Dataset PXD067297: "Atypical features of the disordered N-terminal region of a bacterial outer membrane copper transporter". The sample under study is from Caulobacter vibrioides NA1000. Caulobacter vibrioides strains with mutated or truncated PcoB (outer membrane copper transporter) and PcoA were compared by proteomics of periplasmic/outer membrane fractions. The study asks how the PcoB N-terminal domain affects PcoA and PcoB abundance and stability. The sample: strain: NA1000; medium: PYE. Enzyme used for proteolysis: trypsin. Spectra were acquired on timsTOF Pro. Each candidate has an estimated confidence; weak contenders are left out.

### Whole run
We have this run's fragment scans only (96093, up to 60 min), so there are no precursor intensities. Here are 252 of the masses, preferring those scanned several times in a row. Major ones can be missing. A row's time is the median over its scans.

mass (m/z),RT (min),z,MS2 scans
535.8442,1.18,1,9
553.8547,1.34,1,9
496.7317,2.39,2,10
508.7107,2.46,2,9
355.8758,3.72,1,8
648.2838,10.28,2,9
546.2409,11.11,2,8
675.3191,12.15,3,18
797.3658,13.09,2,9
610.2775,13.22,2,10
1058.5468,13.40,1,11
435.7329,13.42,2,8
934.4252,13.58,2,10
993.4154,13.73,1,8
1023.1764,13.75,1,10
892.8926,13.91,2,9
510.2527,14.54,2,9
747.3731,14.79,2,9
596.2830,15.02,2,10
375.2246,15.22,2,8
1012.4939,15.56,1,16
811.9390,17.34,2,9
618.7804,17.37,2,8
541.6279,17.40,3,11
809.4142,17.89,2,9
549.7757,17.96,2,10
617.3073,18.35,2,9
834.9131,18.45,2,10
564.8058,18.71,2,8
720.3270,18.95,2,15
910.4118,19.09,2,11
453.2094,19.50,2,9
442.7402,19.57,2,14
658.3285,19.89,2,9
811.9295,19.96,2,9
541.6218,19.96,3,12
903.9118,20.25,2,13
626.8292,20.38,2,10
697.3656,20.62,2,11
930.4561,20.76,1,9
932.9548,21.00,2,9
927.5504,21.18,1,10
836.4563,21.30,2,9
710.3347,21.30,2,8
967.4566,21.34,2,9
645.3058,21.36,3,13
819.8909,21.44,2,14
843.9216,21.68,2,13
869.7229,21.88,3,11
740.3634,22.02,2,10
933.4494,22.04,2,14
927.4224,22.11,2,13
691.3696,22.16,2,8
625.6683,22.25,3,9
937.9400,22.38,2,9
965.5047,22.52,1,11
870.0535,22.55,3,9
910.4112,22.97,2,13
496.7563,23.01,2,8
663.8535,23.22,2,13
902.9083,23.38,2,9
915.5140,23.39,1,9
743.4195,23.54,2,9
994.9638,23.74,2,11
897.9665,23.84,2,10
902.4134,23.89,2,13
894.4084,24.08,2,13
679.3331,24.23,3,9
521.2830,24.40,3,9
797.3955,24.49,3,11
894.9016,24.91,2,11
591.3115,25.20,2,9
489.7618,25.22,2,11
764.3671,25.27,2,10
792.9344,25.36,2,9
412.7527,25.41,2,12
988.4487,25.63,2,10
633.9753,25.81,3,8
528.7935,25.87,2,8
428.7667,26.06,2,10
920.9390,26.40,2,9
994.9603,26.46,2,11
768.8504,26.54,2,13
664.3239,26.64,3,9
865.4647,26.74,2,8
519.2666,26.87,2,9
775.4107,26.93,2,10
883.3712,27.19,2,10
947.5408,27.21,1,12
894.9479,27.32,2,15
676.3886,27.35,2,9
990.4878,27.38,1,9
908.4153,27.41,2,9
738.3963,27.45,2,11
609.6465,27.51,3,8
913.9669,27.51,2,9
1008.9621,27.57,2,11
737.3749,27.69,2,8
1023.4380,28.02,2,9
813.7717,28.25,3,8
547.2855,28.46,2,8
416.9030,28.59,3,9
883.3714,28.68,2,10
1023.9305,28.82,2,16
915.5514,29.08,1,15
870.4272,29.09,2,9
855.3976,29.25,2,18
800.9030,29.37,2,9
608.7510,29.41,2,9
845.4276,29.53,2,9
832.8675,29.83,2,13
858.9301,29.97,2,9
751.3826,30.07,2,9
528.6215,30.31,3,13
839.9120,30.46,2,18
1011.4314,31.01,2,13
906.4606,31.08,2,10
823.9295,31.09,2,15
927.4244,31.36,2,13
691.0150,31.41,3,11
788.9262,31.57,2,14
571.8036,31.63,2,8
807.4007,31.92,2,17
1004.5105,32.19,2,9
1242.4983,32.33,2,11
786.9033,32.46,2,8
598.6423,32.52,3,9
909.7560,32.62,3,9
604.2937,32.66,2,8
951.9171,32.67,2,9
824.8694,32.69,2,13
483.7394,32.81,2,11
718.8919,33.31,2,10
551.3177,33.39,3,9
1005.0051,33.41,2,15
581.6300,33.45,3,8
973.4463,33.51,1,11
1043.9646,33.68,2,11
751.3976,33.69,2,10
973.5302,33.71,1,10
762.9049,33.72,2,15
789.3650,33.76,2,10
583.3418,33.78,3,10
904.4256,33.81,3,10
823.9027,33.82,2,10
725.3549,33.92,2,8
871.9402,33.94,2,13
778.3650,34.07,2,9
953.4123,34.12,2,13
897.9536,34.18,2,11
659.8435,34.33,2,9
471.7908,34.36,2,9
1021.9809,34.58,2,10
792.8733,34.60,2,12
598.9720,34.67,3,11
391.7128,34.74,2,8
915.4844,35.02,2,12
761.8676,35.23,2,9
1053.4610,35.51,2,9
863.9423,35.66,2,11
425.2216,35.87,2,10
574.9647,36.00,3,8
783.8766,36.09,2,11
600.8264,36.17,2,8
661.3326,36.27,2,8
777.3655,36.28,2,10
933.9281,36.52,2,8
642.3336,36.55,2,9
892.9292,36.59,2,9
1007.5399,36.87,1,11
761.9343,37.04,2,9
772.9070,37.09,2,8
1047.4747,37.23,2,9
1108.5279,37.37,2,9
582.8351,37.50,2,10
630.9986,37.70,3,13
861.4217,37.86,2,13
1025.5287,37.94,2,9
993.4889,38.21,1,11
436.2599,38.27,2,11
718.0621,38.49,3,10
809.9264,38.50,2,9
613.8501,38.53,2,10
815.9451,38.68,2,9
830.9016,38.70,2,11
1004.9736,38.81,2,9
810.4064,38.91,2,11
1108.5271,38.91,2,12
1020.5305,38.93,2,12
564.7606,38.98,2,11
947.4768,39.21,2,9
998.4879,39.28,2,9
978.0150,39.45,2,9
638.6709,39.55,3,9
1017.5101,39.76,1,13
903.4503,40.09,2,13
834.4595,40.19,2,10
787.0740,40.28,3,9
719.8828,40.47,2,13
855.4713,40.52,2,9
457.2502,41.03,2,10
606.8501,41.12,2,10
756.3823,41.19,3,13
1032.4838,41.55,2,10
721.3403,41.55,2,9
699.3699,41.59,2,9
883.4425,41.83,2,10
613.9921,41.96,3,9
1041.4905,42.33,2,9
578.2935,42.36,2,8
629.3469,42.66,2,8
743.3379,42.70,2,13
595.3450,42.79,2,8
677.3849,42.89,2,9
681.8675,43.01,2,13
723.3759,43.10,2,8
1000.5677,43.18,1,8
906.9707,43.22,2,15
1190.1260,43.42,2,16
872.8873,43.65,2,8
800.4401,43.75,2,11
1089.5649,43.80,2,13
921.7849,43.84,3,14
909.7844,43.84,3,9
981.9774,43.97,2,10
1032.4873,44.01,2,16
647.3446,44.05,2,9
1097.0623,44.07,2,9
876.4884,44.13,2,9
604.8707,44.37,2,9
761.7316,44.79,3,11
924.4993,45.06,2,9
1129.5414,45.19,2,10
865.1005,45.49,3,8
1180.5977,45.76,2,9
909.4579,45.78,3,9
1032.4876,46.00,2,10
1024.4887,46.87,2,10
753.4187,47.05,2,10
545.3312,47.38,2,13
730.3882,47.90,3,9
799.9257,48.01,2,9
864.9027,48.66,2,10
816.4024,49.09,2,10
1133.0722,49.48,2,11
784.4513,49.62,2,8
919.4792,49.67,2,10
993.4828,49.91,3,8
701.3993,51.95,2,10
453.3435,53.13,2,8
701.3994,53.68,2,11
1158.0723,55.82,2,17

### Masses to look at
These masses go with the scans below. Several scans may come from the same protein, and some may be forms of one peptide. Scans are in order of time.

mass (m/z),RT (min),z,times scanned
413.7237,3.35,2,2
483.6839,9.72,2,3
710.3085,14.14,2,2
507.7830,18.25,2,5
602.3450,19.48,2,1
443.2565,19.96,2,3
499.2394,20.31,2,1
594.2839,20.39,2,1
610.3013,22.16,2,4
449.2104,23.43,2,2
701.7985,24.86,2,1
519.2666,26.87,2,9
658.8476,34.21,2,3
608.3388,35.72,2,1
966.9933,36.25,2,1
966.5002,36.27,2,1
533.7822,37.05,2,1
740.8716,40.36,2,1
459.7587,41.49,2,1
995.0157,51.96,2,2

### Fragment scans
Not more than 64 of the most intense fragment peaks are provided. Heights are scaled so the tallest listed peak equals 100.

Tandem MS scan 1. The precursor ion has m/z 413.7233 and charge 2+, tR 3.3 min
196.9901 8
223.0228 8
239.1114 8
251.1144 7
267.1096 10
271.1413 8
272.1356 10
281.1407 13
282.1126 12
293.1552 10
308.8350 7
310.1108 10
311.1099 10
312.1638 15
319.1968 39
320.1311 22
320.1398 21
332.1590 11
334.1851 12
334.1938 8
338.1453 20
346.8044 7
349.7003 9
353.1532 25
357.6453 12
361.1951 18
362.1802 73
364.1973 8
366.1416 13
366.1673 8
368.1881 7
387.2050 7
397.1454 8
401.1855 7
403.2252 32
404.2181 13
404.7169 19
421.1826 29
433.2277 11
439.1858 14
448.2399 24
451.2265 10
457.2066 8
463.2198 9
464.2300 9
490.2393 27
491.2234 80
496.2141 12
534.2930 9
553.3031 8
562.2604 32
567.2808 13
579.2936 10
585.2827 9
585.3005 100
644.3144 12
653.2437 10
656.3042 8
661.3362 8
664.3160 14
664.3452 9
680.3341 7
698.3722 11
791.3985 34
Fragment ions:
585.3005 → y(5)
491.2234 → b(4)-NH3
362.1802 → b(3)-NH3
319.1968 → y(3)
562.2604 → b(5)-NH3
490.2393 → b(4)-H2O
448.2399 → y(4)
338.1453 → internal HEA
404.7169 → precursor-H2O++
361.1951 → b(3)-H2O
567.2808 → y(5)-H2O
281.1407 → b(5)-H2O++
332.1590 → b(6)-NH3++
698.3722 → y(6)
579.2936 → b(5)
293.1552 → y(5)++
267.1096 → internal HE
349.7003 → y(6)++
680.3341 → b(6)
First choice: QLHEATK 0.99
From: Conserved cell surface protein (CCNA_00282, A0A0H3C471)

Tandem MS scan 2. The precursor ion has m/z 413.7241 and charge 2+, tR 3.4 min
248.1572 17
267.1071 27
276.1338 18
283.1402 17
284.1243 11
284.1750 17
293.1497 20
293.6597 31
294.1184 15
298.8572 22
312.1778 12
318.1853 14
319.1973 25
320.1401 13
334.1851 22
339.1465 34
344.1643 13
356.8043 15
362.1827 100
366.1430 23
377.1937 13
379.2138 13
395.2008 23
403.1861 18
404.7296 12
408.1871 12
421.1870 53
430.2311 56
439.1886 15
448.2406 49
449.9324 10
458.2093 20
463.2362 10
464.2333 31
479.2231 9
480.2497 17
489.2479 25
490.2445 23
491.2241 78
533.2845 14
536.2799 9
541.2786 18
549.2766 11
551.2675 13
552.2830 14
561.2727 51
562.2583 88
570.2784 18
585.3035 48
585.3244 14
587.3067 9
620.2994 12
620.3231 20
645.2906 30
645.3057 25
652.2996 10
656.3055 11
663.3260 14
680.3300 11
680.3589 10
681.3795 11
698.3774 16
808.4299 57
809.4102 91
Same precursor as scan 1 and at about the same time. The peaks in common include scan 1's b(6), y(3), y(4), y(5), y(5)++ and y(6).
Fragment ions:
362.1827 → b(3)-NH3
562.2583 → b(5)-NH3
491.2241 → b(4)-NH3
430.2311 → y(4)-H2O
561.2727 → b(5)-H2O
448.2406 → y(4)
585.3035 → y(5)
319.1973 → y(3)
490.2445 → b(4)-H2O
293.1497 → y(5)++
248.1572 → y(2)
698.3774 → y(6)
439.1886 → internal HEAT
379.2138 → b(3)
680.3300 → b(6)
First choice: QLHEATK 0.99
From: Conserved cell surface protein (CCNA_00282, A0A0H3C471)

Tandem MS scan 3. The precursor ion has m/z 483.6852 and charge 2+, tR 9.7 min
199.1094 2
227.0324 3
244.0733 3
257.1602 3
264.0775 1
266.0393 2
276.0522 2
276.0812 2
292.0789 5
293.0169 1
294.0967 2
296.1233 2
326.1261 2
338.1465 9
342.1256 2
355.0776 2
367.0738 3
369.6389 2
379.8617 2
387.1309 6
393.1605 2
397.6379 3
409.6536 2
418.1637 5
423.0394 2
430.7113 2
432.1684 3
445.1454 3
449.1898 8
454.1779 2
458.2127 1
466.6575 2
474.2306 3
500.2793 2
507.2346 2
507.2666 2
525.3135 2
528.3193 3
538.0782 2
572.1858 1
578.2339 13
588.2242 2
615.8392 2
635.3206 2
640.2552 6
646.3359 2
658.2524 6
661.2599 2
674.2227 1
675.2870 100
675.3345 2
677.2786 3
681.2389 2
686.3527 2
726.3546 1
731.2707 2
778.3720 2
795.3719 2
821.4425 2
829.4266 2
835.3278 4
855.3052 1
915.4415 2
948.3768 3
Fragment ions:
675.2870 → y(6)
578.2339 → y(5)
338.1465 → y(6)++
449.1898 → y(4)
658.2524 → y(6)-NH3
387.1309 → internal C[Carbamidomethyl]PE
418.1637 → y(7)++
292.0789 → b(2)
835.3278 → y(7)
432.1684 → y(4)-NH3
409.6536 → y(7)-NH3++
First choice: MC[Carbamidomethyl]PEC[Carbamidomethyl]GGR 0.98
From: Transcriptional repressor NrdR (nrdR, B8H533)

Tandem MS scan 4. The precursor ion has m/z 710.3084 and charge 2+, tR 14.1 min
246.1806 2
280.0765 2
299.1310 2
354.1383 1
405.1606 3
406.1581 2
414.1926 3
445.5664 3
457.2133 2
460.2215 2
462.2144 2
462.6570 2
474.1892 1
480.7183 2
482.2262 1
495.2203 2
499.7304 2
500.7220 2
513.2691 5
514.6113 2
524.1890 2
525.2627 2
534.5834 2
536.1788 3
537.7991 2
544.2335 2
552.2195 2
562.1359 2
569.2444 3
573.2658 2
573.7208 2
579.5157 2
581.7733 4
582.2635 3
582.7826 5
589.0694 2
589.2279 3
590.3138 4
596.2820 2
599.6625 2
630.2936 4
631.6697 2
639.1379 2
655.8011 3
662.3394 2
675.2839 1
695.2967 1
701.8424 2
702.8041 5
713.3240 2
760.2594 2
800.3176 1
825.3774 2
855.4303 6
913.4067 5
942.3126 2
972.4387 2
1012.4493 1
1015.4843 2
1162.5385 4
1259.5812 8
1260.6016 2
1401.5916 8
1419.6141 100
Fragment ions:
1419.6141 → precursor
1259.5812 → y(11)
855.4303 → y(8)
630.2936 → y(11)++
1162.5385 → y(10)
581.7733 → y(10)++
590.3138 → y(5)
405.1606 → b(3)
246.1806 → y(2)
First choice: C[Carbamidomethyl]PFC[Carbamidomethyl]GHAESQVK 0.90
From: Transcriptional repressor NrdR (nrdR, B8H533)

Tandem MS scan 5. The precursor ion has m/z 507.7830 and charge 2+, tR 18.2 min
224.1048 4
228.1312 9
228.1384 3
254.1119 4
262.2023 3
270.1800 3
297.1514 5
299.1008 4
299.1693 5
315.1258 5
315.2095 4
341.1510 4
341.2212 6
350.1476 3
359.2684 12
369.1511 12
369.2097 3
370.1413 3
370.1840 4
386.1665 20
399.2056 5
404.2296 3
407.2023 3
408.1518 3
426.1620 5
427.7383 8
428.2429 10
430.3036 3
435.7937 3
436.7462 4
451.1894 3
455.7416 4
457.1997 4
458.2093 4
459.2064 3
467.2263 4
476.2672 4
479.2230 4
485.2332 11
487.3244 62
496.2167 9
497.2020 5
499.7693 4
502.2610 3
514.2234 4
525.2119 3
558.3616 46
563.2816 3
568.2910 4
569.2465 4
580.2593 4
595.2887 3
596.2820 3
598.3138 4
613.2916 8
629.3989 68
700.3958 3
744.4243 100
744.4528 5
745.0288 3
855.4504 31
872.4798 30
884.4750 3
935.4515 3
Fragment ions:
744.4243 → y(8)
629.3989 → y(7)
487.3244 → y(5)
558.3616 → y(6)
855.4504 → y(9)-NH3
872.4798 → y(9)
386.1665 → b(4)
359.2684 → y(3)
427.7383 → y(9)-H2O++
341.2212 → internal GAVI
299.1693 → internal AGAV
457.1997 → b(5)
254.1119 → b(3)-NH3
436.7462 → y(9)++
430.3036 → y(4)
First choice: AAQDAAGAVIK 0.99
From: SCO1/SenC family protein (CCNA_03618, A0A0H3CC20)

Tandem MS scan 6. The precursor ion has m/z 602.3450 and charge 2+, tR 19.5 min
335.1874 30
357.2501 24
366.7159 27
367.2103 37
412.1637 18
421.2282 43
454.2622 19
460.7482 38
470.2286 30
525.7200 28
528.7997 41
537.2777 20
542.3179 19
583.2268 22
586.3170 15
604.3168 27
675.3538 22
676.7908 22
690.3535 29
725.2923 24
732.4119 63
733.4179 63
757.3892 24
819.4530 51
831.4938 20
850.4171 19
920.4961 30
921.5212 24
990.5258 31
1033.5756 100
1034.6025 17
Fragment ions:
1033.5756 → y(9)
732.4119 → y(6)
819.4530 → y(7)
421.2282 → y(3)
460.7482 → y(8)++
920.4961 → y(8)
366.7159 → y(6)++
454.2622 → b(5)-H2O
First choice: GLLTSPTIHHK 0.99
From: Uncharacterized protein (CCNA_02214, A0A0H3C9A0)

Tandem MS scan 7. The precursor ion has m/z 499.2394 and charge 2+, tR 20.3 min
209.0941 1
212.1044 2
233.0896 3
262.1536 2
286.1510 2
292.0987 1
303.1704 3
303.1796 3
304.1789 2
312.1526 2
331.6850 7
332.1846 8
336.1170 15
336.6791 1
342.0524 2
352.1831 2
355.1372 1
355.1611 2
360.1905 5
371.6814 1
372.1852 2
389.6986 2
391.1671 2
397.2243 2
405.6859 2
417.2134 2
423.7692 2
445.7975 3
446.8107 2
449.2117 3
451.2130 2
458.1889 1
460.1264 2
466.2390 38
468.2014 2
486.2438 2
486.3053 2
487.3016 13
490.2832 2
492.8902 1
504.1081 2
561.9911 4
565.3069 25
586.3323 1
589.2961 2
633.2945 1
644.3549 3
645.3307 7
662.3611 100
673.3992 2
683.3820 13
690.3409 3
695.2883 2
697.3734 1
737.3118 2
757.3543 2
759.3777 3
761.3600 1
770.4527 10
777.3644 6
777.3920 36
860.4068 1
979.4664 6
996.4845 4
Fragment ions: none made
First choice: unassigned

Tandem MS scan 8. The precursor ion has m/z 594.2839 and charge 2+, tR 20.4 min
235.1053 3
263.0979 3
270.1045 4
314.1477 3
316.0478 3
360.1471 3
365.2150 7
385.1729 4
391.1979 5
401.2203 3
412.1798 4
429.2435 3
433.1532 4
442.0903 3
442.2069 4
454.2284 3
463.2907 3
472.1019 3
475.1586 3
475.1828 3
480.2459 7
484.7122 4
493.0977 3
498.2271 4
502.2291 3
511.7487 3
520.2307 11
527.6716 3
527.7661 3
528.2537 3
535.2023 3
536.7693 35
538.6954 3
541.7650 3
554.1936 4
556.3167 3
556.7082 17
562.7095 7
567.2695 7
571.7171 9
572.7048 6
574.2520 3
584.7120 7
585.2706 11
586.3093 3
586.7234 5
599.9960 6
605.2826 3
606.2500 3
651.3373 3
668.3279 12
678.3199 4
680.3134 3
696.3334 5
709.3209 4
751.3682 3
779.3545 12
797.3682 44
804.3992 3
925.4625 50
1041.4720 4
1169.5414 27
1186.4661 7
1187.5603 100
Fragment ions:
1187.5603 → precursor
925.4625 → y(8)
797.3682 → y(7)
536.7693 → y(9)++
779.3545 → y(7)-H2O
668.3279 → y(6)
520.2307 → b(4)
585.2706 → precursor-H2O++
480.2459 → y(4)
365.2150 → y(3)
567.2695 → y(5)
391.1979 → b(3)
433.1532 → internal ETSD
1041.4720 → b(9)
412.1798 → b(7)++
263.0979 → b(2)
527.7661 → y(9)-H2O++
502.2291 → b(4)-H2O
454.2284 → y(8)-H2O++
235.1053 → a(2)
528.2537 → y(9)-NH3++
First choice: DFKETSDFAK 0.99
From: Transcriptional repressor NrdR (nrdR, B8H533)

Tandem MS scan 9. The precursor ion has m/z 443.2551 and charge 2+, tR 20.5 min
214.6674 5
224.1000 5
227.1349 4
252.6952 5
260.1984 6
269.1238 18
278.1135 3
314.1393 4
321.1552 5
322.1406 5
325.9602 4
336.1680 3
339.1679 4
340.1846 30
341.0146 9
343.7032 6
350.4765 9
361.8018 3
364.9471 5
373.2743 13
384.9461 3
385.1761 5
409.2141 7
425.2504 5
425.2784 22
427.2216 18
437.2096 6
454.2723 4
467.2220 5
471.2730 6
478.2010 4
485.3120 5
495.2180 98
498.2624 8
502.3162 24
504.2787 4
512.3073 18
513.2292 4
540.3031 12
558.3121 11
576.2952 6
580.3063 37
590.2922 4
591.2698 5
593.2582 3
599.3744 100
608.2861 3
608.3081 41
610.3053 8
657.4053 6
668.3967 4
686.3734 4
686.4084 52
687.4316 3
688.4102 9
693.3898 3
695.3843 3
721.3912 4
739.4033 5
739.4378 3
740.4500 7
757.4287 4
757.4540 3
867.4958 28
Fragment ions:
599.3744 → y(5)
495.2180 → b(5)-H2O
686.4084 → y(6)
608.3081 → b(6)-H2O
340.1846 → internal PEL
502.3162 → y(4)
269.1238 → b(3)-H2O
373.2743 → y(3)
260.1984 → y(2)
343.7032 → y(6)++
739.4033 → b(7)
513.2292 → b(5)
721.3912 → b(7)-H2O
668.3967 → y(6)-H2O
739.4378 → y(7)-H2O
757.4540 → y(7)
First choice: QASPELIK 0.99
From: Cytochrome bd-type quinol oxidase, subunit 1 cydA (cydA, A0A0H3C6B6)

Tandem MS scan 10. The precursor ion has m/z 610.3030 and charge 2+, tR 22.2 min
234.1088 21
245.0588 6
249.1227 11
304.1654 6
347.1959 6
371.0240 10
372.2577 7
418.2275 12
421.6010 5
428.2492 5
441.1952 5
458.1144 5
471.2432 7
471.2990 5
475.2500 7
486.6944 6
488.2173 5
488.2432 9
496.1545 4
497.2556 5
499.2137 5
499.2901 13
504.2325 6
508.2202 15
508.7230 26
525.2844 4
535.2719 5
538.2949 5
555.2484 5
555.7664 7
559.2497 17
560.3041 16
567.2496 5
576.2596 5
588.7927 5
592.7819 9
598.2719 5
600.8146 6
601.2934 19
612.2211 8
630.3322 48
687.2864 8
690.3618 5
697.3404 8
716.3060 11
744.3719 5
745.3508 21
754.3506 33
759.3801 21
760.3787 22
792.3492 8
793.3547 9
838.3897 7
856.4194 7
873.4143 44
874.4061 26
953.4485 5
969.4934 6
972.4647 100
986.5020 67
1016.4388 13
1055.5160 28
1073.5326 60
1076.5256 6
Fragment ions:
986.5020 → b(9)
1073.5326 → b(10)
630.3322 → b(6)
873.4143 → b(8)
1055.5160 → b(10)-H2O
234.1088 → y(2)
745.3508 → b(7)
601.2934 → precursor-H2O++
499.2901 → b(5)
792.3492 → y(7)
475.2500 → y(4)
347.1959 → y(3)
488.2173 → internal MDQL
428.2492 → b(4)
First choice: KAVEAMDQLSQ 0.99
From: Uncharacterized protein (CCNA_02345, A0A0H3C9K9)

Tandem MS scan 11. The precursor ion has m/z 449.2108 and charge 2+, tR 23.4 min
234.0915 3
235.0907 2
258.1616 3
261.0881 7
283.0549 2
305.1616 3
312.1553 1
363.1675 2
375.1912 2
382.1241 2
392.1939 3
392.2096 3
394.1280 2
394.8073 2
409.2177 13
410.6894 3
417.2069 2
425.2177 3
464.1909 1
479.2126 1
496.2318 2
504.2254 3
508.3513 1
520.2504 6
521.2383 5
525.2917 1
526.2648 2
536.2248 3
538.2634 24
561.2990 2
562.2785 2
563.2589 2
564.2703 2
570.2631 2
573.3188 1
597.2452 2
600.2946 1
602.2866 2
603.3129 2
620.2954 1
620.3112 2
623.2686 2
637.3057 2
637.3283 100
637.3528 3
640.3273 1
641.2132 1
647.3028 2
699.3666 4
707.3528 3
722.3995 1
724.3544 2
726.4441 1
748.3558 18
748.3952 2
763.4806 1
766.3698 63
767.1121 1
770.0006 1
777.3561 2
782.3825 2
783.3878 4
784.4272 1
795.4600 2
Fragment ions:
637.3283 → y(5)
766.3698 → y(6)
538.2634 → y(4)
748.3558 → y(6)-H2O
409.2177 → y(3)
261.0881 → b(2)
520.2504 → y(4)-H2O
521.2383 → y(4)-NH3
392.1939 → y(3)-NH3
305.1616 → y(2)-NH3
First choice: MEVESFR 0.99
From: Cytochrome bd-type quinol oxidase, subunit 1 cydA (cydA, A0A0H3C6B6)

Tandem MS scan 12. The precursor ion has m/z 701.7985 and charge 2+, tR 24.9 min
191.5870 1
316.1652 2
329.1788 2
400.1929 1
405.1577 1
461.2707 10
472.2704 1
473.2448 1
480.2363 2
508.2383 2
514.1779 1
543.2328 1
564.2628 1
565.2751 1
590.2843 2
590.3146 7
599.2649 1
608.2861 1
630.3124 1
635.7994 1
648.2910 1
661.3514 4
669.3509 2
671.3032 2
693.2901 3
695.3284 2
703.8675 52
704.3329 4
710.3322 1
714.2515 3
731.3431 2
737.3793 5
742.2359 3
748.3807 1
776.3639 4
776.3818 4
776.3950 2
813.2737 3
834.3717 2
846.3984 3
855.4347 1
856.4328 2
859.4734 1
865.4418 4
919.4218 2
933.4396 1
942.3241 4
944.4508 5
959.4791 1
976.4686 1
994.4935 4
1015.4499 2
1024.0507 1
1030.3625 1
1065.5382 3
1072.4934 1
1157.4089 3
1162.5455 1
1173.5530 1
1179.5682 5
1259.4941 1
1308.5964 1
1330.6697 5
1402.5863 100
Fragment ions:
1402.5863 → precursor
461.2707 → y(4)
590.3146 → y(5)
661.3514 → y(6)
942.3241 → b(8)
1157.4089 → b(10)
813.2737 → b(7)
693.2901 → precursor-NH3++
714.2515 → a(6)
742.2359 → b(6)
508.2383 → y(9)++
1015.4499 → y(9)
855.4347 → y(8)
1162.5455 → y(10)
First choice: C[Pyro-carbamidomethyl]PFC[Carbamidomethyl]GHAESQVK 0.40
From: Transcriptional repressor NrdR (nrdR, B8H533), if the peptide is right

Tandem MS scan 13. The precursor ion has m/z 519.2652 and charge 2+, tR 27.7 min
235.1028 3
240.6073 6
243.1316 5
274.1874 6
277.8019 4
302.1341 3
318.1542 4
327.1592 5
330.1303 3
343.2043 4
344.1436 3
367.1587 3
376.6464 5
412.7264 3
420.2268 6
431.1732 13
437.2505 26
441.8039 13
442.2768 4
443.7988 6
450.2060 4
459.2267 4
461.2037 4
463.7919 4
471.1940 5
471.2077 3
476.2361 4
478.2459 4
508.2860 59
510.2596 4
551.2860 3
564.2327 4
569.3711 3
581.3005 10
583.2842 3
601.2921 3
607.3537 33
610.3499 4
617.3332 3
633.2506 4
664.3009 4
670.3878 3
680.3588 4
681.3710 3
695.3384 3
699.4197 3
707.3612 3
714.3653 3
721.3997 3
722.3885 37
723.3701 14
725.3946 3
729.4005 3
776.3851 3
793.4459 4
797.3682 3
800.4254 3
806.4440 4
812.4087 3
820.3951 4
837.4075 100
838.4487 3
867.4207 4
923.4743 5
Fragment ions:
837.4075 → y(7)
508.2860 → y(4)
722.3885 → y(6)
607.3537 → y(5)
437.2505 → y(3)
431.1732 → b(4)
274.1874 → y(2)
420.2268 → y(3)-NH3
510.2596 → precursor-H2O++
330.1303 → internal DDV
344.1436 → internal LDD
First choice: SLDDVAYVR 0.99
From: Transcriptional repressor NrdR (nrdR, B8H533)

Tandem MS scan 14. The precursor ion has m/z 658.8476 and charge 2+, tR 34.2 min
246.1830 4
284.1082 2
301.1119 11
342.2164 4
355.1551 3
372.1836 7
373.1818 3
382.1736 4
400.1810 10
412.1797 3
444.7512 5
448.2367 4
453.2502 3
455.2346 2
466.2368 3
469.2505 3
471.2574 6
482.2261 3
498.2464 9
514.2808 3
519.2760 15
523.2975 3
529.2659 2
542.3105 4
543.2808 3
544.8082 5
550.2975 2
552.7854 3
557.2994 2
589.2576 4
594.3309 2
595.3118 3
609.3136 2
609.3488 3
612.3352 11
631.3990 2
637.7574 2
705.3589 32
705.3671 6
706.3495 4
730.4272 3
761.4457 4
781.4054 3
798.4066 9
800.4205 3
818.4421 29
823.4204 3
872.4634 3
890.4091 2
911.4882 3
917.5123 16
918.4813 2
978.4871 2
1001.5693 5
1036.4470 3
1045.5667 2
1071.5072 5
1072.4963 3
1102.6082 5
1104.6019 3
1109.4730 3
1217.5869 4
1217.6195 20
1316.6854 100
Fragment ions: none made
First choice: not identified

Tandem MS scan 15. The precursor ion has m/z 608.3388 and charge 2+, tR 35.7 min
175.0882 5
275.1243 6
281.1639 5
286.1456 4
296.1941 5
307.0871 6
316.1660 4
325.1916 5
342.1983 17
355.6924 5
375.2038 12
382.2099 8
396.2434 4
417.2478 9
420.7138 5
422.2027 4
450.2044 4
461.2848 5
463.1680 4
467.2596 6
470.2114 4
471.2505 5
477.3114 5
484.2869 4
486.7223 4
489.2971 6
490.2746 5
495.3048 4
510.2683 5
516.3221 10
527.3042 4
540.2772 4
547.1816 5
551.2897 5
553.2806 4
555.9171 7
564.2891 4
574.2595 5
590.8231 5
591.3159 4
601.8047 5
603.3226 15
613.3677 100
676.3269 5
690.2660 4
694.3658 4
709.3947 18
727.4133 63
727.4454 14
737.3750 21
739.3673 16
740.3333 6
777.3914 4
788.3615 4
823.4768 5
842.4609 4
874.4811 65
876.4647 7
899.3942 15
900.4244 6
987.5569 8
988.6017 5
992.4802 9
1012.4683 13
Fragment ions:
613.3677 → y(6)
874.4811 → y(8)
727.4133 → y(7)
342.1983 → b(3)
603.3226 → b(5)
375.2038 → internal LFN
516.3221 → y(5)
417.2478 → y(4)
382.2099 → internal NPVA
987.5569 → y(9)
467.2596 → internal PVAQA
355.6924 → y(7)-NH3++
First choice: EVLFNPVAQAK 0.99
From: Cytochrome bd-type quinol oxidase, subunit 1 cydA (cydA, A0A0H3C6B6)

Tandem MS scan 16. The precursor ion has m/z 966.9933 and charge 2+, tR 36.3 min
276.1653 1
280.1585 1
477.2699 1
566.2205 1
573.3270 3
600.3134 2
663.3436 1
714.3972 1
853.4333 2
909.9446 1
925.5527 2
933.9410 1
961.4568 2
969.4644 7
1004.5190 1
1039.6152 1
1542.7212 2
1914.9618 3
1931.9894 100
Fragment ions:
573.3270 → y(5)
600.3134 → b(6)
853.4333 → y(15)++
1004.5190 → y(9)
First choice: IGGPFQLTDMN[Deamidated]GKPVTEK 0.55
From: SCO1/SenC family protein (CCNA_03618, A0A0H3CC20), if the peptide is right

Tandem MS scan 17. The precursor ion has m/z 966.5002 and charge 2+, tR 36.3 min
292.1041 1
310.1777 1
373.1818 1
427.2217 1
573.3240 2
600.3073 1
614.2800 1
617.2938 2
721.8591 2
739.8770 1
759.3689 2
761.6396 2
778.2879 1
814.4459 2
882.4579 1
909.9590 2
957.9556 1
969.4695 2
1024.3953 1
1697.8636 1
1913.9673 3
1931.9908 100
Fragment ions:
1931.9908 → precursor
814.4459 → b(8)
721.8591 → y(13)-H2O++
573.3240 → y(5)
909.9590 → y(17)++
600.3073 → b(6)
First choice: IGGPFQLTDMNGKPVTEK 0.60
From: SCO1/SenC family protein (CCNA_03618, A0A0H3CC20), if the peptide is right

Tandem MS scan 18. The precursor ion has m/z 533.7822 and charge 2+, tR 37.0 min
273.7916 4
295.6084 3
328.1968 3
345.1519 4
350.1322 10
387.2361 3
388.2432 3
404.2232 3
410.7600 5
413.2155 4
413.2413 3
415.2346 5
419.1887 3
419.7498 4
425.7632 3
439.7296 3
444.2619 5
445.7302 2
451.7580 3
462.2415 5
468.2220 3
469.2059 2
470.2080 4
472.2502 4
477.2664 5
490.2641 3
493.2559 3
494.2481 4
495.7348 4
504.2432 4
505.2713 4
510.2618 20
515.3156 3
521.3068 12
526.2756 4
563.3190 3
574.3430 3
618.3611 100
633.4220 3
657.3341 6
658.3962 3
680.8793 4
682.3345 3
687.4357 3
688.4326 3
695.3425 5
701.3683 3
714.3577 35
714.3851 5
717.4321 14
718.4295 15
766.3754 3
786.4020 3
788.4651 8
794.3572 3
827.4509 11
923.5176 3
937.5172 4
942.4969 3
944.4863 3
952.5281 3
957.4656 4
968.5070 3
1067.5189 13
Fragment ions:
618.3611 → y(6)
717.4321 → y(7)
521.3068 → y(5)
350.1322 → b(3)
415.2346 → internal PGFL
937.5172 → y(9)
First choice: EGYVPGFLGK 0.90
From: Endonuclease (CCNA_00579, A0A0H3C426)

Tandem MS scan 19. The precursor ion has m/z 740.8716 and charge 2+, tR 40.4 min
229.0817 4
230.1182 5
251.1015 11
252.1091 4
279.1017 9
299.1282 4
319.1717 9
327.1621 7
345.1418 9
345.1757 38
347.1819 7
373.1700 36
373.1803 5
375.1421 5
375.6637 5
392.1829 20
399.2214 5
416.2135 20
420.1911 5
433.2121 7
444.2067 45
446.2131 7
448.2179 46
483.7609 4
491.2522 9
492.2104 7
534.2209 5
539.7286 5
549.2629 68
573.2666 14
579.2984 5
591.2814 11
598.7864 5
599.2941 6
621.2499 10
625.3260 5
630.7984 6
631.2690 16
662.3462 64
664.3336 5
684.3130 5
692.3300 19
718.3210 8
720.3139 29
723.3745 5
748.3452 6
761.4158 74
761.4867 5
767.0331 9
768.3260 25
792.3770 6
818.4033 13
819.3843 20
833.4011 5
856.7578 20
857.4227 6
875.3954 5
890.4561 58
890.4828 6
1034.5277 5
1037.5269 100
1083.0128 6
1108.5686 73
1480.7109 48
Fragment ions:
1037.5269 → y(9)
761.4158 → y(7)
1108.5686 → y(10)
549.2629 → y(5)
662.3462 → y(6)
890.4561 → y(8)
448.2179 → y(4)
444.2067 → b(5)
345.1757 → a(4)
373.1700 → b(4)
720.3139 → b(7)
416.2135 → a(5)
819.3843 → b(8)
573.2666 → b(6)-H2O
591.2814 → b(6)
319.1717 → y(3)
First choice: ASDVAFEVLTESGR 0.99
From: Conserved hypothetical cytosolic protein (CCNA_01045, A0A0H3C5C5)

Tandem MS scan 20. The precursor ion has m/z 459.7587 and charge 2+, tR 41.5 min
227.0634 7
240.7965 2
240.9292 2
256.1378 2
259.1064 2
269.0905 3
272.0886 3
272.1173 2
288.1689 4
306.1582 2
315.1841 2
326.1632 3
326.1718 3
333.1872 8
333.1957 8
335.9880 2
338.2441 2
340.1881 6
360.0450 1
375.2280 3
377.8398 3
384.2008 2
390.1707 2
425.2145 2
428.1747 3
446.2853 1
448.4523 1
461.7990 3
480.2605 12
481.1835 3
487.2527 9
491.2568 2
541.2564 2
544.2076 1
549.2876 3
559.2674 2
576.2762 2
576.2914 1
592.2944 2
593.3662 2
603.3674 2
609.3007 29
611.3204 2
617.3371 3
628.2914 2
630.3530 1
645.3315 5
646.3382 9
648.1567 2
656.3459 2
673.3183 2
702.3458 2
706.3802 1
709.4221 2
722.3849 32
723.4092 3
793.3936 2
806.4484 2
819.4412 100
Fragment ions:
819.4412 → y(6)
722.3849 → y(5)
609.3007 → y(4)
480.2605 → y(3)
487.2527 → internal PLEF
333.1957 → y(2)
340.1881 → internal PLE
315.1841 → y(2)-H2O
First choice: VPLEFWK 0.99
From: Endonuclease (CCNA_00579, A0A0H3C426)

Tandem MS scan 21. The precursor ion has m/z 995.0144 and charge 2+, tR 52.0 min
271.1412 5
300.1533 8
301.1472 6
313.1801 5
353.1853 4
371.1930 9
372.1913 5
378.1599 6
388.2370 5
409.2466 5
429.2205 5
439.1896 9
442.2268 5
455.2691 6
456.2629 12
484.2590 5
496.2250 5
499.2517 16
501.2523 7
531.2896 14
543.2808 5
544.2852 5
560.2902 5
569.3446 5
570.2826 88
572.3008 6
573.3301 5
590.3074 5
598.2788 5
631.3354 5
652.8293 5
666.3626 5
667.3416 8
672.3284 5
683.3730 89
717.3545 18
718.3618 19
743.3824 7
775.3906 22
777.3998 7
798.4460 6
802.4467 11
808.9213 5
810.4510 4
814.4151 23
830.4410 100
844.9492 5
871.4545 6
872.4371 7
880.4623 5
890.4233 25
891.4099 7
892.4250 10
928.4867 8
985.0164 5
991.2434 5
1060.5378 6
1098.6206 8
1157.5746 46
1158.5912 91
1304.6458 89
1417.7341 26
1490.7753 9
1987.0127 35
Fragment ions: none made
First choice: not identified
Several fragments fit a peptide of similar m/z: DIAAQAIFPAVDPLDSTSR [z=2] - b(3) 300.1533, b(4) 371.1930, b(5) 499.2517, b(7) 683.3730, y(7) 775.3906, b(8) 830.4410, y(8) 890.4233, y(11) 1157.5746, y(12) 1304.6458, y(13) 1417.7341

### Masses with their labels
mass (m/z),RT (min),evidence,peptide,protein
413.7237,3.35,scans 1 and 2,QLHEATK,Conserved cell surface protein (A0A0H3C471)
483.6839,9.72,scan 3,MC[Carbamidomethyl]PEC[Carbamidomethyl]GGR,nrdR
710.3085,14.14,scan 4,C[Carbamidomethyl]PFC[Carbamidomethyl]GHAESQVK,nrdR
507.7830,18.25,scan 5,AAQDAAGAVIK,SCO1/SenC family protein (A0A0H3CC20)
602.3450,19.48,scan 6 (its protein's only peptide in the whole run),GLLTSPTIHHK,Uncharacterized protein (A0A0H3C9A0) (rests on one peptide)
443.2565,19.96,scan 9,QASPELIK,cydA
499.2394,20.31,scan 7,unlabelled,-
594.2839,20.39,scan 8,DFKETSDFAK,nrdR
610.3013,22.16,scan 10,KAVEAMDQLSQ,Uncharacterized protein (A0A0H3C9K9)
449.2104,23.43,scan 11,MEVESFR,cydA
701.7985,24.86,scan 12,C[Pyro-carbamidomethyl]PFC[Carbamidomethyl]GHAESQVK (only a guess),"nrdR, if the peptide is right"
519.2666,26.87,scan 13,SLDDVAYVR,nrdR
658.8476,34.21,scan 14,unlabelled,-
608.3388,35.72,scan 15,EVLFNPVAQAK,cydA
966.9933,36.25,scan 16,IGGPFQLTDMN[Deamidated]GKPVTEK (uncertain),"SCO1/SenC family protein (A0A0H3CC20), if the peptide is right"
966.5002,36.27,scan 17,IGGPFQLTDMNGKPVTEK (uncertain),"SCO1/SenC family protein (A0A0H3CC20), if the peptide is right"
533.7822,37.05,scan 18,EGYVPGFLGK,Endonuclease (A0A0H3C426)
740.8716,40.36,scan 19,ASDVAFEVLTESGR,Conserved hypothetical cytosolic protein (A0A0H3C5C5)
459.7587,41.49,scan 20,VPLEFWK,Endonuclease (A0A0H3C426)
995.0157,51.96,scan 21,unlabelled,-

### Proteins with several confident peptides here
- Scans 3, 4, 8 and 13: 4 peptides of Transcriptional repressor NrdR (nrdR, B8H533). These scans cover residues 3-14, 30-37, 118-126 and 133-142 of its 157 residues. Scan 12 may belong here too.
- Scans 9, 11 and 15: 3 peptides of Cytochrome bd-type quinol oxidase, subunit 1 cydA (cydA, A0A0H3C6B6). These scans cover residues 167-184 and 367-374 of its 520 residues.
- Scans 18 and 20: 2 peptides of Endonuclease (CCNA_00579, A0A0H3C426). These scans cover residues 303-312 and 489-495 of its 599 residues.